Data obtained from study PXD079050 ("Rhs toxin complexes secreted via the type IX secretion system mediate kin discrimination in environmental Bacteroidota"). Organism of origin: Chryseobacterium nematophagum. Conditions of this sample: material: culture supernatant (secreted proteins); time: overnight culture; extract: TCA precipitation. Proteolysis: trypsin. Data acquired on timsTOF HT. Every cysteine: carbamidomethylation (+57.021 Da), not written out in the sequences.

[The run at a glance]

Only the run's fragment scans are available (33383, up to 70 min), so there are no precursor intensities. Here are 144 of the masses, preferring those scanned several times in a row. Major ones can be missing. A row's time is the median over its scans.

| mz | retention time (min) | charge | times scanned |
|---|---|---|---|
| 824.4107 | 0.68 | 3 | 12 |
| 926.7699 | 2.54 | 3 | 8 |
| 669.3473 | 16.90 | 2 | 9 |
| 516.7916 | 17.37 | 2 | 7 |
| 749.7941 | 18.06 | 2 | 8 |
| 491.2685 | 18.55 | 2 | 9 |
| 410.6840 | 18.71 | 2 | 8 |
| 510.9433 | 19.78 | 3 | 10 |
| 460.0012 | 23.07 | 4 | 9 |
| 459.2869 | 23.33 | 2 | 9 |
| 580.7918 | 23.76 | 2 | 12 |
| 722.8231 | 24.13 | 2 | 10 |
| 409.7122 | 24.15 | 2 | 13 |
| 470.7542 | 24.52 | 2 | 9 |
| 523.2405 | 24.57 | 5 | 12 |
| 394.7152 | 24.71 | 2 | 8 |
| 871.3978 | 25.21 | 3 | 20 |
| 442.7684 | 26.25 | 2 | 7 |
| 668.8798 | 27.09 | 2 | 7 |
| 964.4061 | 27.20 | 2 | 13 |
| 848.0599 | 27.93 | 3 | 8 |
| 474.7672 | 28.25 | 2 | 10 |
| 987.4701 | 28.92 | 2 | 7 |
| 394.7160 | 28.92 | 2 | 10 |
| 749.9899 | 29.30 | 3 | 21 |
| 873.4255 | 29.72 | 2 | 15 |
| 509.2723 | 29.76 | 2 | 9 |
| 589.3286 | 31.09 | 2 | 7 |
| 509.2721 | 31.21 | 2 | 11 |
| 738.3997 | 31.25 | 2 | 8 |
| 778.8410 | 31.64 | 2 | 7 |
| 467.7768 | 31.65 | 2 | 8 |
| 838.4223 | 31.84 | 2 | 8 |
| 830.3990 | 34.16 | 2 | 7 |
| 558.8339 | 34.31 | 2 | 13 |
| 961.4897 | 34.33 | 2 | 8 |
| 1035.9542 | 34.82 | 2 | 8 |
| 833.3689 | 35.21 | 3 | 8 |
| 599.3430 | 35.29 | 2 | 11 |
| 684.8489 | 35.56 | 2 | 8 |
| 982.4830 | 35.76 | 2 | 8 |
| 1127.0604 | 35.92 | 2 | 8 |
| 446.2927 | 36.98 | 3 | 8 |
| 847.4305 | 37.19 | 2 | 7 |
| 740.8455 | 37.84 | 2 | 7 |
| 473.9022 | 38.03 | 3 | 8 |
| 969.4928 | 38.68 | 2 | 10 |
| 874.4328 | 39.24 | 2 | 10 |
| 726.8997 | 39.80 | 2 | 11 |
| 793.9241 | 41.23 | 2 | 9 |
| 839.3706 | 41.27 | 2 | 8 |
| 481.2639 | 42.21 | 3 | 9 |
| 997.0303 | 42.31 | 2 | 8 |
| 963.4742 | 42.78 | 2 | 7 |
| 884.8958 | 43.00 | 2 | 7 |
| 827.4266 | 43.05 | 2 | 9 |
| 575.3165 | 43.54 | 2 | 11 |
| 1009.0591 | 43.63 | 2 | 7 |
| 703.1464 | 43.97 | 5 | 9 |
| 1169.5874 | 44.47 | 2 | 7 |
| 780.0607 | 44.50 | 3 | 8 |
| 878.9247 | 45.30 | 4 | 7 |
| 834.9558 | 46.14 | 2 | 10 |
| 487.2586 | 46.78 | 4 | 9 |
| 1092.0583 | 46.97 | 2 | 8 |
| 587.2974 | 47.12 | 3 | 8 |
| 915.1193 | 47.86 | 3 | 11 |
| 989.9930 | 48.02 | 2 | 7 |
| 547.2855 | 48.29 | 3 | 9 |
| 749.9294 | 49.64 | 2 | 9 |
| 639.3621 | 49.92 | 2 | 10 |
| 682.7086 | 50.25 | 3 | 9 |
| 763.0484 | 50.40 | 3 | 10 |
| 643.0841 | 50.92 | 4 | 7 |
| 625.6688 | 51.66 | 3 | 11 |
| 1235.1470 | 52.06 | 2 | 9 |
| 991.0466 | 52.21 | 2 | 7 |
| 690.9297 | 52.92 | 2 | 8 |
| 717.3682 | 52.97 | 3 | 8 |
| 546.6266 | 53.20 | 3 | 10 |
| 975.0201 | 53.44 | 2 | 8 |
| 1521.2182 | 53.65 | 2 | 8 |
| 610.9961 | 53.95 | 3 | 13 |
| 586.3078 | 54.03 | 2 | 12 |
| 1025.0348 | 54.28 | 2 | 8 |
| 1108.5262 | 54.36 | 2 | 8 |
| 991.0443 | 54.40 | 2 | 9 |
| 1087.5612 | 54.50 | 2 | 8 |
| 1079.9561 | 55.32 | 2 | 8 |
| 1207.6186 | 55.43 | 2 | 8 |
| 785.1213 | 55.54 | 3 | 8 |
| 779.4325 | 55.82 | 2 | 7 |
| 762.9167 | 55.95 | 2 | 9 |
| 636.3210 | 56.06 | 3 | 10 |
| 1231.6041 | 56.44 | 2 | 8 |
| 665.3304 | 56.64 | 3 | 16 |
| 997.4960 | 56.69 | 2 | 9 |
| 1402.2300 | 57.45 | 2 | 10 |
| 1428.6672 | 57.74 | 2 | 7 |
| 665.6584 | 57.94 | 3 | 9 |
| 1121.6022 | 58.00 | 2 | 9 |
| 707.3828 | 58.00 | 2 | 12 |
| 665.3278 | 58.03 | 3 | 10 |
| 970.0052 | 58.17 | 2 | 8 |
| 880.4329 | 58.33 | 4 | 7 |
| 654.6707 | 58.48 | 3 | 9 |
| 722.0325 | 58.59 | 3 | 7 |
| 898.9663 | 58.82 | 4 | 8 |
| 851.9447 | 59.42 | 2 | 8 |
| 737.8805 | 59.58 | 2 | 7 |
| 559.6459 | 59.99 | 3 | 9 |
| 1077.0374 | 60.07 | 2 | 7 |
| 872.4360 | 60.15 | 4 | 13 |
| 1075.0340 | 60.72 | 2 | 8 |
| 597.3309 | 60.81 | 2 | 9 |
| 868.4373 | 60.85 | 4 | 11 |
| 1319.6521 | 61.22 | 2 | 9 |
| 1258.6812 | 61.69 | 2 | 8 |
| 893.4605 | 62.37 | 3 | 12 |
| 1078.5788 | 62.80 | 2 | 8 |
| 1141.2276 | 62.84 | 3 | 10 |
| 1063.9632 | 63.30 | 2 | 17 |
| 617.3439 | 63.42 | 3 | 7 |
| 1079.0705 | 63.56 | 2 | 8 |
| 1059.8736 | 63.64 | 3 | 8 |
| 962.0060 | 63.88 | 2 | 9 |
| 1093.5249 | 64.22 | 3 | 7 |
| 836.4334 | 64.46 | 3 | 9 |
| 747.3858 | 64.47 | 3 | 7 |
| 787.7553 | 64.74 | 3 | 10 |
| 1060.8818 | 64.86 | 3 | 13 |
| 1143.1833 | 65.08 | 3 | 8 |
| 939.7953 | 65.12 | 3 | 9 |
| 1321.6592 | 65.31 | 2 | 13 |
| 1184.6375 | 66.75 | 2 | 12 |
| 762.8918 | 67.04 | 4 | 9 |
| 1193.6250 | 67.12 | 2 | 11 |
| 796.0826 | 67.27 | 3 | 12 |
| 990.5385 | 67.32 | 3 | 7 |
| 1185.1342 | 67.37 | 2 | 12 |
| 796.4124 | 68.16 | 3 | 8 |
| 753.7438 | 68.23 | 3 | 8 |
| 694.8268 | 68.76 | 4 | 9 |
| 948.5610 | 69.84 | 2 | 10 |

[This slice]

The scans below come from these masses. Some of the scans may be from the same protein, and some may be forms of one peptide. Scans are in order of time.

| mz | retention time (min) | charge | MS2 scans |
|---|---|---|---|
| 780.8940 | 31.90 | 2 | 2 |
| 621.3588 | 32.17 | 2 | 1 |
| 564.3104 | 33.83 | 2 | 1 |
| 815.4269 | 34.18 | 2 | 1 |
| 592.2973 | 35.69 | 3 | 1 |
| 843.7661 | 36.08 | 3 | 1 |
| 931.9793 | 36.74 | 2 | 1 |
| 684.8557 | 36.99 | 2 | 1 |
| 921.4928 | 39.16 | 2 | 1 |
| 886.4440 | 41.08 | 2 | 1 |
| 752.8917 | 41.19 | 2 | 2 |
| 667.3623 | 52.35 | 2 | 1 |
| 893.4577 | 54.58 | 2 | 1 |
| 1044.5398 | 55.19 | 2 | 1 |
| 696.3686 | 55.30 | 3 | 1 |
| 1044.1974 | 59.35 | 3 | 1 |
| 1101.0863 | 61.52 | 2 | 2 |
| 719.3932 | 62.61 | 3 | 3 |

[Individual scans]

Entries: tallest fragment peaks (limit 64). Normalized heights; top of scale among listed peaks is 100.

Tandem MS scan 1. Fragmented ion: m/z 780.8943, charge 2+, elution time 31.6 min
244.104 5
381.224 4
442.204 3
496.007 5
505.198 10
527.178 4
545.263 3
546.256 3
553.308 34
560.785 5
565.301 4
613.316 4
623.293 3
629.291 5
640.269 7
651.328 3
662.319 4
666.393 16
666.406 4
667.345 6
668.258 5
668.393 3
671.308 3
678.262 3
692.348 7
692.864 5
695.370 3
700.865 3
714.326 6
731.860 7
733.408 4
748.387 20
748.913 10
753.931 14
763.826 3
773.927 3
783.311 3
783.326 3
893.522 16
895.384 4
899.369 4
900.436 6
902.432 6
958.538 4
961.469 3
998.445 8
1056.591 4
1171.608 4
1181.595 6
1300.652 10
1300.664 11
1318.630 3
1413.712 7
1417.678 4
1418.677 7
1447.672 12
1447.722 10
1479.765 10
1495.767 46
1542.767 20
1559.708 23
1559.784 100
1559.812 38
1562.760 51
Peak annotations: [(381.224, "y3 +HPK"), (553.308, "y5 +TA"), (666.393, "y6 +I"), (893.522, "y8 +NL"), (1056.591, "y9 +Y"), (1171.608, "y10 +D"), (1300.652, "y11 +E"), (1447.672, "y12 +M[Oxidation]"), (505.198, "b4"), (668.258, "b5 +Y"), (895.384, "b7 +NL"), (640.269, "a5")]
Match: LM[Oxidation]EDYNLITAHPK
Chance of being right: 99%

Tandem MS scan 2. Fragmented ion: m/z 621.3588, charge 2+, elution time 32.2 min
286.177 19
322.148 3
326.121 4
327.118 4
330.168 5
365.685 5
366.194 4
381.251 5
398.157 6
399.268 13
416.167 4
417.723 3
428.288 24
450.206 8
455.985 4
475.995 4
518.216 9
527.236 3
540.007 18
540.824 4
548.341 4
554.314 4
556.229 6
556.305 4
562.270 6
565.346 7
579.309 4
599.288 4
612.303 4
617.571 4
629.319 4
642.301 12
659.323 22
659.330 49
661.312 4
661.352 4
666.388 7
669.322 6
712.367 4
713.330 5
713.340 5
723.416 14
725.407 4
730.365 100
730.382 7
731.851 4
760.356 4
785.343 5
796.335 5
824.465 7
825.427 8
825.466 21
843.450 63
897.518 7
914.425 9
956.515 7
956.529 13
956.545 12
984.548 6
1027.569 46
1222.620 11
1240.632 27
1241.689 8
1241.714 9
Peak annotations: [(562.270, "y4"), (659.323, "y5 +P"), (330.168, "y5^2+"), (730.365, "y6 +A"), (365.685, "y6^2+"), (843.450, "y7 +I"), (956.529, "y8 +I"), (1027.569, "y9 +A"), (286.177, "b3 +TLA"), (399.268, "b4 +I"), (642.301, "y5-NH3"), (713.340, "y6-NH3"), (825.427, "y7-H2O"), (381.251, "b4-H2O"), (322.148, "int PSH")]
Match: TLAIIAPSHYR
Chance of being right: 99%

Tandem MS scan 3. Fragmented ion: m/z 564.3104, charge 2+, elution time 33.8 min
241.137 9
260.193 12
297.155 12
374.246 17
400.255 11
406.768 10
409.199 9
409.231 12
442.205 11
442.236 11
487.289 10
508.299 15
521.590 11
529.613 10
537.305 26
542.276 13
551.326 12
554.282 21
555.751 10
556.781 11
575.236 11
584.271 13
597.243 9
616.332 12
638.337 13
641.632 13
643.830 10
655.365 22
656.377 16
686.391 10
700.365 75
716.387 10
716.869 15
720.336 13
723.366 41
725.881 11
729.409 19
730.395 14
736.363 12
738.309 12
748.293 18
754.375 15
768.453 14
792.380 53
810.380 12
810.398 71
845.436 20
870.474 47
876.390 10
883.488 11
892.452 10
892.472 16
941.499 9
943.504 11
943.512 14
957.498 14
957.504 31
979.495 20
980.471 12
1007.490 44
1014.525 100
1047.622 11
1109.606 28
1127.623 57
Peak annotations: [(374.246, "y3 +LNK"), (537.305, "y4 +Y"), (700.365, "y5 +Y"), (870.474, "y7 +GI"), (957.504, "y8 +S"), (1014.525, "y9 +G"), (754.375, "b7"), (297.155, "b4-H2O"), (736.363, "b7-H2O")]
Match: IGSGIYYLNK
Chance of being right: 99%

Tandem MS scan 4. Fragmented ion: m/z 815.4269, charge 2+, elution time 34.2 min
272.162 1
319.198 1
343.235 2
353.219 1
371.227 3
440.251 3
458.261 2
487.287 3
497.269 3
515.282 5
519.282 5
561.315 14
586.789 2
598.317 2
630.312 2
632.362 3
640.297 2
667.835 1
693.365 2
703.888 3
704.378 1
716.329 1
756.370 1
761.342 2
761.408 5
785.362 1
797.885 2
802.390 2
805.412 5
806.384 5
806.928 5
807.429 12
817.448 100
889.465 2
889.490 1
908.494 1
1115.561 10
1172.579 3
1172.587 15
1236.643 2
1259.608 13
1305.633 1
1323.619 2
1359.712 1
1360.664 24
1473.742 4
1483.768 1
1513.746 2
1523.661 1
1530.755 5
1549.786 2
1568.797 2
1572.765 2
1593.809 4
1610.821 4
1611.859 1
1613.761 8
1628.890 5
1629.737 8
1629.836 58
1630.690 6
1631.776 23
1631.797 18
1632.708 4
Peak annotations: [(319.198, "y3 +TAK"), (519.282, "y5 +AE"), (632.362, "y6 +I"), (761.408, "y7 +E"), (889.465, "y8 +Q"), (1115.561, "y10 +PE"), (1172.579, "y11 +G"), (586.789, "y11^2+"), (1259.608, "y12 +S"), (630.312, "y12^2+"), (1360.664, "y13 +T"), (1473.742, "y14 +I"), (1530.755, "y15 +G"), (371.227, "b4"), (458.261, "b5 +S"), (515.282, "b6 +G"), (1513.746, "y15-NH3"), (353.219, "b4-H2O"), (440.251, "b5-H2O"), (497.269, "b6-H2O"), (343.235, "a4"), (487.287, "a6"), (1629.836, "parent"), (272.162, "int GIT")]
Match: VGITSGPEQEIAETAK
Chance of being right: 99%

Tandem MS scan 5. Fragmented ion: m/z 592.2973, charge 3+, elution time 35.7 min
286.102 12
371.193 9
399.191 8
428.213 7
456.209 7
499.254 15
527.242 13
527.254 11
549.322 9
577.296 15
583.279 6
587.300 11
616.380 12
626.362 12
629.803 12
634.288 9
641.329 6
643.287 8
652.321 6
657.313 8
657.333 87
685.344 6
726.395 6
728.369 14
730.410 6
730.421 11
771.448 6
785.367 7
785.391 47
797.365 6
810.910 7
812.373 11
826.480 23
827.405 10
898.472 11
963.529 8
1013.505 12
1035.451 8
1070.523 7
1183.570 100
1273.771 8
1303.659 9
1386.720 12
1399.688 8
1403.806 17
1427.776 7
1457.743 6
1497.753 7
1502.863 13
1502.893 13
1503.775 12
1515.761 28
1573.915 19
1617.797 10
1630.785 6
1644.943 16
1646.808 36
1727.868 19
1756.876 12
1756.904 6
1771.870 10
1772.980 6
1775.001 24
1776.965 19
Peak annotations: [(626.362, "y5"), (826.480, "y7 +SL"), (963.529, "y8 +H"), (1386.720, "y11 +EFF"), (1515.761, "y12 +E"), (1646.808, "y13 +M"), (812.373, "b6"), (1399.688, "b11"), (685.344, "y11-NH3^2+"), (1497.753, "y12-H2O")]
Match: KMEEFFHSLHIQTK
Chance of being right: 90%

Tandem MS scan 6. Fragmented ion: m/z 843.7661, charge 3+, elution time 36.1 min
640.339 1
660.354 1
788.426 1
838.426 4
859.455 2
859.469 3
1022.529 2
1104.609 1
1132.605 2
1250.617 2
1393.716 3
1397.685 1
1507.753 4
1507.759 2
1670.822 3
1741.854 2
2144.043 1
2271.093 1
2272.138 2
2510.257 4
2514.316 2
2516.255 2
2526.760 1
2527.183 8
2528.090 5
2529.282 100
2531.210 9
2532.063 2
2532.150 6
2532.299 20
Peak annotations: [(788.426, "y7"), (859.469, "y8 +A"), (1022.529, "y9 +Y"), (1250.617, "y11 +NN"), (1397.685, "y12 +F"), (2144.043, "y18"), (2272.138, "y19 +K"), (1132.605, "b10"), (640.339, "b11^2+ +F"), (1393.716, "b12 +N"), (1507.753, "b13 +N"), (1670.822, "b14 +Y"), (1741.854, "b15 +A"), (1104.609, "a10"), (2529.282, "parent")]
Match: GSLKEDKNFIFNNYAQQNASLK
Chance of being right: 90%

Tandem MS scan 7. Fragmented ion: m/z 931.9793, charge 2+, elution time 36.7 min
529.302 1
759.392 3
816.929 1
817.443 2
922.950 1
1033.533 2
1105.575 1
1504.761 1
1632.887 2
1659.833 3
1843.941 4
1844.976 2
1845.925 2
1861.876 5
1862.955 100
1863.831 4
Peak annotations: [(1033.533, "y9"), (1504.761, "y14"), (1632.887, "y15 +K"), (816.929, "y15^2+"), (759.392, "b7"), (1659.833, "b15"), (1862.955, "parent")]
Match: TEKESAIAHYLSTVEGK
Chance of being right: 90%

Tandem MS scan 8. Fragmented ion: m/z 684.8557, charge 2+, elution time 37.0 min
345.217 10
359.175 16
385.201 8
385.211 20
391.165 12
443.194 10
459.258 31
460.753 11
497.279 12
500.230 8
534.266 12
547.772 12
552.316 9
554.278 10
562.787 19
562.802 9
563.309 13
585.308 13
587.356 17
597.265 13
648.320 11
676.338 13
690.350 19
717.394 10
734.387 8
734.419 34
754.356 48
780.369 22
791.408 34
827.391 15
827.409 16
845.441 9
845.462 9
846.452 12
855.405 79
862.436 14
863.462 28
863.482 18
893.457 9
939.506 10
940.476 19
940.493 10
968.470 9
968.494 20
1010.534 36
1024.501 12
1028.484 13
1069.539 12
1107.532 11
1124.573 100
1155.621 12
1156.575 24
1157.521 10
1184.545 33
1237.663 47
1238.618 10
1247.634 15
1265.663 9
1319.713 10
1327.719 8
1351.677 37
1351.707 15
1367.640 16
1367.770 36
Peak annotations: [(345.217, "y3 +PTK"), (459.258, "y4 +N"), (587.356, "y5 +K"), (734.419, "y6 +F"), (863.462, "y7 +E"), (1010.534, "y8 +F"), (1124.573, "y9 +N"), (562.787, "y9^2+"), (1237.663, "y10 +L"), (359.175, "b3 +MLN"), (1024.501, "b8"), (717.394, "y6-NH3"), (845.441, "y7-H2O"), (846.452, "y7-NH3"), (1107.532, "y9-NH3"), (554.278, "y9-NH3^2+"), (676.338, "parent-NH3^2+"), (391.165, "int NFE")]
Match: MLNFEFKNPTK
Chance of being right: 99%

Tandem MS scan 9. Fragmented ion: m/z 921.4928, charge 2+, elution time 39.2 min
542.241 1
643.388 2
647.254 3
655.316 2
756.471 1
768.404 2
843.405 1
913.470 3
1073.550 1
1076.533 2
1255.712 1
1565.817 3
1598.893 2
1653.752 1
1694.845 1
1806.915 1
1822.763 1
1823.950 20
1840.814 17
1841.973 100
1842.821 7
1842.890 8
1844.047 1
Peak annotations: [(643.388, "y6"), (756.471, "y7 +I"), (1255.712, "y11"), (1598.893, "y14 +ITE"), (1841.973, "parent")]
Match: QDITEKENQINALLGR
Chance of being right: 90%

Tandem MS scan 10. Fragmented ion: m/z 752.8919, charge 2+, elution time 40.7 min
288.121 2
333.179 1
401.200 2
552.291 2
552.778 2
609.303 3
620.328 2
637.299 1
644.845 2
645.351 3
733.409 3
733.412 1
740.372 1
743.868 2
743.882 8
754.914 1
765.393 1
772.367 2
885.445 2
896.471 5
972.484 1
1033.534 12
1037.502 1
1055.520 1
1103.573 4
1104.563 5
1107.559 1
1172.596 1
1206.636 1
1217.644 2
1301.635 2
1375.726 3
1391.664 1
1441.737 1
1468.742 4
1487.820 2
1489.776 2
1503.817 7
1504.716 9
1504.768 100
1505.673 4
Peak annotations: [(333.179, "y3 +EGK"), (620.328, "y6 +STV"), (733.409, "y7 +L"), (896.471, "y8 +Y"), (1033.534, "y9 +H"), (1104.563, "y10 +A"), (552.778, "y10^2+"), (1217.644, "y11 +I"), (644.845, "y12^2+ +A"), (1375.726, "y13 +S"), (288.121, "b3 +ESA"), (401.200, "b4 +I"), (609.303, "b6 +AH"), (772.367, "b7 +Y"), (885.445, "b8 +L"), (972.484, "b9 +S"), (1172.596, "b11 +TV"), (1301.635, "b12 +E"), (1055.520, "b10-H2O"), (743.882, "parent-H2O^2+"), (1504.768, "parent"), (645.351, "y12^2+ isotope")]
Match: ESAIAHYLSTVEGK
Chance of being right: 99%

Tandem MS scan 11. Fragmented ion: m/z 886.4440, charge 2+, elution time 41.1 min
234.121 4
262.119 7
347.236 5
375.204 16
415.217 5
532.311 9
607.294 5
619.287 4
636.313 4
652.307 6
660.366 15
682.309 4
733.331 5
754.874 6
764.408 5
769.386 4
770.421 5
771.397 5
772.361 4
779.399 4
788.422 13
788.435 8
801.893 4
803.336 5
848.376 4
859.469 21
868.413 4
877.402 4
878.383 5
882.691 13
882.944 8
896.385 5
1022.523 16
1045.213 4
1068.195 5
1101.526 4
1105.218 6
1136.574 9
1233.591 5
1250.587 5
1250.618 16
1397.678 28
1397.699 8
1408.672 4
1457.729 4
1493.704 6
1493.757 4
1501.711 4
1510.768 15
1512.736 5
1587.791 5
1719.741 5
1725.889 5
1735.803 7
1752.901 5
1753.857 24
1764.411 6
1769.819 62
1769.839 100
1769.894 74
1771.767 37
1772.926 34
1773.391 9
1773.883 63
Against scan 6, the neutral mass is about 757.40 Da lighter. The peaks in common include scan 6's y7, y8, y9, y11 and y12. Shifted by that mass: that scan's b10 to 375.204 (b3 here), b12 to 636.313 (b5 here).
Peak annotations: [(532.311, "y5"), (660.366, "y6 +Q"), (788.422, "y7 +Q"), (859.469, "y8 +A"), (1022.523, "y9 +Y"), (1136.574, "y10 +N"), (1250.618, "y11 +N"), (1397.678, "y12 +F"), (1510.768, "y13 +I"), (262.119, "b2 +NF"), (375.204, "b3 +I"), (636.313, "b5 +FN"), (770.421, "y7-H2O"), (771.397, "y7-NH3"), (1233.591, "y11-NH3"), (1493.757, "y13-NH3"), (619.287, "b5-NH3"), (733.331, "b6-NH3"), (896.385, "b7-NH3"), (234.121, "a2")]
Match: NFIFNNYAQQNASLK
Chance of being right: 99%

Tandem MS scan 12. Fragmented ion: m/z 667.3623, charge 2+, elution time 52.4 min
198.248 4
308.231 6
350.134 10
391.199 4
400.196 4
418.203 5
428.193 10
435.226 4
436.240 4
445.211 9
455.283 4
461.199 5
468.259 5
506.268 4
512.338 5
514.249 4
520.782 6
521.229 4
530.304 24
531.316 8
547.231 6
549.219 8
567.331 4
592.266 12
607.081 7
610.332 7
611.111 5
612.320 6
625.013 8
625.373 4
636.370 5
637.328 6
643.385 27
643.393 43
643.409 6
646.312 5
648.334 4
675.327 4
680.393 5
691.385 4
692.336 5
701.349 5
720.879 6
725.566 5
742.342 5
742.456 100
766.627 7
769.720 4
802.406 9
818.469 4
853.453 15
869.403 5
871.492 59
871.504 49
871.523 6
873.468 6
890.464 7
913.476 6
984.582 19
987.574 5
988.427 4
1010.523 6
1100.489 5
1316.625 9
Peak annotations: [(530.304, "y4"), (643.385, "y5 +L"), (742.456, "y6 +V"), (871.504, "y7 +E"), (984.582, "y8 +L"), (350.134, "b3 +ADY"), (592.266, "b5 +LE"), (400.196, "y3-NH3"), (445.211, "b4-H2O"), (455.283, "int LEVL")]
Match: ADYLEVLLNQR
Chance of being right: 99%

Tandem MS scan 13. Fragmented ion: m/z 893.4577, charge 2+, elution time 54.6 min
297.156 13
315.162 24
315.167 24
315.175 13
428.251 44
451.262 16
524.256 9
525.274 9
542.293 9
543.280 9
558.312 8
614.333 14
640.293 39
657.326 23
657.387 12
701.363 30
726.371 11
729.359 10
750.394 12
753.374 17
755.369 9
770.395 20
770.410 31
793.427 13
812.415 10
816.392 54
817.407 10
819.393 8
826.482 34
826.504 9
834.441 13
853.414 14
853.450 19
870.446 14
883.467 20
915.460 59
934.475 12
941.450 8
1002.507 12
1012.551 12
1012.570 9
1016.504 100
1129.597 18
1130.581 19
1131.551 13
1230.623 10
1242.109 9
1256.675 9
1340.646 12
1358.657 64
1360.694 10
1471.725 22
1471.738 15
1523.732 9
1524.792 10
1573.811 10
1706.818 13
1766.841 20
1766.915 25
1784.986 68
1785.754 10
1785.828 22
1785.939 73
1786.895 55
Peak annotations: [(451.262, "y3 +YIR"), (614.333, "y4 +Y"), (701.363, "y5 +S"), (816.392, "y6 +D"), (915.460, "y7 +V"), (1016.504, "y8 +T"), (1129.597, "y9 +L"), (1358.657, "y11 +ND"), (1471.738, "y12 +L"), (315.167, "b3 +NSL"), (428.251, "b4 +L"), (542.293, "b5 +N"), (657.326, "b6 +D"), (770.410, "b7 +L"), (1340.646, "y11-H2O"), (297.156, "b3-H2O"), (525.274, "b5-NH3"), (640.293, "b6-NH3"), (753.374, "b7-NH3"), (853.450, "b8-H2O")]
Match: NSLLNDLTVDSYYIR
Chance of being right: 99%

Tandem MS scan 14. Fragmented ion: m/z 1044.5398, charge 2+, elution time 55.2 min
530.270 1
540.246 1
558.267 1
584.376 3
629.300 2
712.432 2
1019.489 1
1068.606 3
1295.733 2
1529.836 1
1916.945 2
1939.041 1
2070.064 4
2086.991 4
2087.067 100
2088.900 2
Peak annotations: [(584.376, "y5"), (712.432, "y7 +AG"), (1068.606, "y11"), (1295.733, "y13 +NL"), (1529.836, "y15 +AY"), (558.267, "b5"), (629.300, "b6 +A"), (1019.489, "b9 +YNL"), (1939.041, "y19-NH3"), (540.246, "b5-H2O")]
Match: MPESIAYNLGGELAGPLINK isolated at M+1
Chance of being right: 90%

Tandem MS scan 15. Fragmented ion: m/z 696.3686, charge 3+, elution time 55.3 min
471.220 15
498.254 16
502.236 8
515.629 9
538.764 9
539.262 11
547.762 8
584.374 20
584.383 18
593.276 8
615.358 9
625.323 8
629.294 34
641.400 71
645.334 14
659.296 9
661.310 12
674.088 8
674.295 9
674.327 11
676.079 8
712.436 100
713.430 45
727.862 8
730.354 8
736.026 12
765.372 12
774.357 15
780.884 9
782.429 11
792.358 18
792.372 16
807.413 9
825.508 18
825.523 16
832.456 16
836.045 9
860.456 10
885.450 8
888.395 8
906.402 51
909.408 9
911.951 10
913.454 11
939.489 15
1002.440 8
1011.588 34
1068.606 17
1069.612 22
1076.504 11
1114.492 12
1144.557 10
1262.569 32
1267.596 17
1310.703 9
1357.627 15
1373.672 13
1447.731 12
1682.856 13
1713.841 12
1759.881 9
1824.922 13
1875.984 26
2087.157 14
Peak annotations: [(584.374, "y5"), (641.400, "y6 +G"), (712.436, "y7 +A"), (825.523, "y8 +L"), (1011.588, "y10 +GE"), (1068.606, "y11 +G"), (629.294, "b6"), (792.358, "b7 +Y"), (906.402, "b8 +N"), (1076.504, "b10 +LG"), (1262.569, "b12 +GE"), (1713.841, "b17"), (774.357, "b7-H2O"), (888.395, "b8-H2O"), (1357.627, "b13-H2O"), (498.254, "int PESIA"), (1069.612, "y11 isotope")]
Match: MPESIAYNLGGELAGPLINK
Chance of being right: 99%

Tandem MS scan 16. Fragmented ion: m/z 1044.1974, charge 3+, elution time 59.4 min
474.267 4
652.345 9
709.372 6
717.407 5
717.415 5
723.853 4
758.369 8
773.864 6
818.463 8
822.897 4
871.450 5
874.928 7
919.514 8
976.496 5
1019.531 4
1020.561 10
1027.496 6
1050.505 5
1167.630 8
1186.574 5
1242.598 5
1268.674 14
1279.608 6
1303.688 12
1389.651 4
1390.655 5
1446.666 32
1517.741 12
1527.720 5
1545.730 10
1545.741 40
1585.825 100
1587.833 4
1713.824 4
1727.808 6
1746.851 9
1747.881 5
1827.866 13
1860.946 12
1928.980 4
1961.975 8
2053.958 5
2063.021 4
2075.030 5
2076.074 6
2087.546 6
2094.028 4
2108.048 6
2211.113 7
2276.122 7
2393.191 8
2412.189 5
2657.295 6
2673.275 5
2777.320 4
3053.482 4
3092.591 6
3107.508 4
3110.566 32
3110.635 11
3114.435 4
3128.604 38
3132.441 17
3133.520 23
Peak annotations: [(474.267, "y4"), (1303.688, "y11"), (652.345, "y11^2+"), (709.372, "y12^2+ +N"), (1585.825, "y14 +PA"), (871.450, "y16^2+ +GV"), (2075.030, "y19 +EFG"), (1389.651, "b12"), (1446.666, "b13 +G"), (1545.730, "b14 +V"), (1713.824, "b16 +PA"), (1827.866, "b17 +N"), (2053.958, "b19 +PE"), (1027.496, "b19^2+"), (1279.608, "b23^2+"), (2657.295, "b24 +V"), (1928.980, "y18-NH3"), (1527.720, "b14-H2O"), (1517.741, "a14"), (1390.655, "b12 isotope")]
Match: QALSNHELYEFGGVPANPEYEVLVDALR
Chance of being right: 90%
Likely co-fragmented peptide: SKLDDAQIVNAVENSYLTFTTTPTATSLK (3+, m/z 1043.54): y7 717.415, b7 758.369, y8 818.463, y9 919.514, y10 1020.561, y11 1167.630, y12 1268.674, b17 1860.946, b18 1961.975, b22 2412.189

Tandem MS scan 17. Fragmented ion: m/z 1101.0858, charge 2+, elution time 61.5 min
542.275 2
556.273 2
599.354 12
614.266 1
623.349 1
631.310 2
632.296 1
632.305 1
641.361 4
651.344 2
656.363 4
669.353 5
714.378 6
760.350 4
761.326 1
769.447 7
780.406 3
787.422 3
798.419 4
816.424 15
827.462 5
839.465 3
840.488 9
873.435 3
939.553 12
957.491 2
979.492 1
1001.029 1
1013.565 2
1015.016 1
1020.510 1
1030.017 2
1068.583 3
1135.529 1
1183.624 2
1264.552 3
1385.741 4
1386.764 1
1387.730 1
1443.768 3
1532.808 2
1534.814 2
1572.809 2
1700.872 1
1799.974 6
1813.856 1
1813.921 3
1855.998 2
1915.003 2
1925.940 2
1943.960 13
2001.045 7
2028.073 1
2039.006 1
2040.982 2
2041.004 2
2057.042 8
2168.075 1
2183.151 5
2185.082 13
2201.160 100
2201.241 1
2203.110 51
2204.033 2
Peak annotations: [(599.354, "y5"), (714.378, "y6 +D"), (827.462, "y7 +L"), (1013.565, "y9 +SV"), (1385.741, "y12 +PQF"), (1532.808, "y13 +F"), (1799.974, "y16 +PGL"), (2001.045, "y19 +SGG"), (1001.029, "y19^2+"), (556.273, "b7"), (669.353, "b8 +L"), (816.424, "b9 +F"), (651.344, "b8-H2O"), (798.419, "b9-H2O"), (641.361, "a8"), (2201.160, "parent")]
Match: LSSGGPGLFPQFSVLDPEVVR
Chance of being right: 99%

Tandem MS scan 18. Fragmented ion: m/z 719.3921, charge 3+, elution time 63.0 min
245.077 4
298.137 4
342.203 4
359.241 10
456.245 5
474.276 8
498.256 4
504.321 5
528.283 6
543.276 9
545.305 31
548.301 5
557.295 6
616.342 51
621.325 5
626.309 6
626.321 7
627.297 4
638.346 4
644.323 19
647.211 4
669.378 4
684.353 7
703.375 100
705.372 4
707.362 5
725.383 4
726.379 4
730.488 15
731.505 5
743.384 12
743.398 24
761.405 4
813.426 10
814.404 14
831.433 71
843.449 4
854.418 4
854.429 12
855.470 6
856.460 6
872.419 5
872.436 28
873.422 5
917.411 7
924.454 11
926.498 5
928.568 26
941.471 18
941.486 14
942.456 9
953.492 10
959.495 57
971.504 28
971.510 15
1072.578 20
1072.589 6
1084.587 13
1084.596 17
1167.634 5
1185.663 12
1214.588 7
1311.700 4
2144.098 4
Peak annotations: -
Match: unidentified

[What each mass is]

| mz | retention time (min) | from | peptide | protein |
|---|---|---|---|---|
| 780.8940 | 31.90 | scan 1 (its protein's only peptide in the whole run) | LM[Oxidation]EDYNLITAHPK | ATP-grasp domain-containing protein (A0A3M7LH62) (rests on one peptide) |
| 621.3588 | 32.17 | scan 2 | TLAIIAPSHYR | Iron-containing alcohol dehydrogenase (A0A3M7LAL8) |
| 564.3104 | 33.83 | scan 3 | IGSGIYYLNK | histidine kinase (A0A3M7L907) |
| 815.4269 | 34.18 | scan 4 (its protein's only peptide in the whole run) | VGITSGPEQEIAETAK | Lipoprotein (A0A3M7LDQ5) (rests on one peptide) |
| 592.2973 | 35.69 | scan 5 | KMEEFFHSLHIQTK | Iron-containing alcohol dehydrogenase (A0A3M7LAL8) |
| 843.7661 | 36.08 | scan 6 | GSLKEDKNFIFNNYAQQNASLK | Uncharacterized protein (A0A3M7LCV8) |
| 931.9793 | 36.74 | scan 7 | TEKESAIAHYLSTVEGK | TolC family protein (A0A3M7L9V1) |
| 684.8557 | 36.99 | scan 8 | MLNFEFKNPTK | Iron-containing alcohol dehydrogenase (A0A3M7LAL8) |
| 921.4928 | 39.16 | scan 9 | QDITEKENQINALLGR | TolC family protein (A0A3M7L9V1) |
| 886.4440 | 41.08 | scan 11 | NFIFNNYAQQNASLK | Uncharacterized protein (A0A3M7LCV8) |
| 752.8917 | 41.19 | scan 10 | ESAIAHYLSTVEGK | TolC family protein (A0A3M7L9V1) |
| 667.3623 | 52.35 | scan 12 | ADYLEVLLNQR | TolC family protein (A0A3M7L9V1) |
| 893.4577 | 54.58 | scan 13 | NSLLNDLTVDSYYIR | histidine kinase (A0A3M7L907) |
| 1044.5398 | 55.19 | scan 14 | MPESIAYNLGGELAGPLINK isolated at M+1 | TolC family protein (A0A3M7L9V1) |
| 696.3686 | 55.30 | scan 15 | MPESIAYNLGGELAGPLINK | TolC family protein (A0A3M7L9V1) |
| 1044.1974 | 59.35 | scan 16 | QALSNHELYEFGGVPANPEYEVLVDALR | Iron-containing alcohol dehydrogenase (A0A3M7LAL8) |
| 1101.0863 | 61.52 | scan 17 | LSSGGPGLFPQFSVLDPEVVR | Iron-containing alcohol dehydrogenase (A0A3M7LAL8) |
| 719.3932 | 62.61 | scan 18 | no label | - |

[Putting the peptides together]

- Scans 2, 5, 8, 16 and 17: 5 peptides of Iron-containing alcohol dehydrogenase (D1632_09265, A0A3M7LAL8). These scans cover residues 1-11, 52-79, 160-180, 283-293 and 328-341 of its 387 residues.
- Scans 3 and 13: 2 peptides of histidine kinase (D1632_06145, A0A3M7L907). These scans cover residues 136-160 of its 990 residues.
- Scans 6 and 11: 2 peptides of Uncharacterized protein (D1632_00780, A0A3M7LCV8). These scans cover residues 115-136 of its 158 residues.
- Scans 7, 9, 10, 12, 14 and 15: 5 peptides of TolC family protein (D1632_15650, A0A3M7L9V1). These scans cover residues 167-183, 258-273, 352-371 and 443-453 of its 485 residues.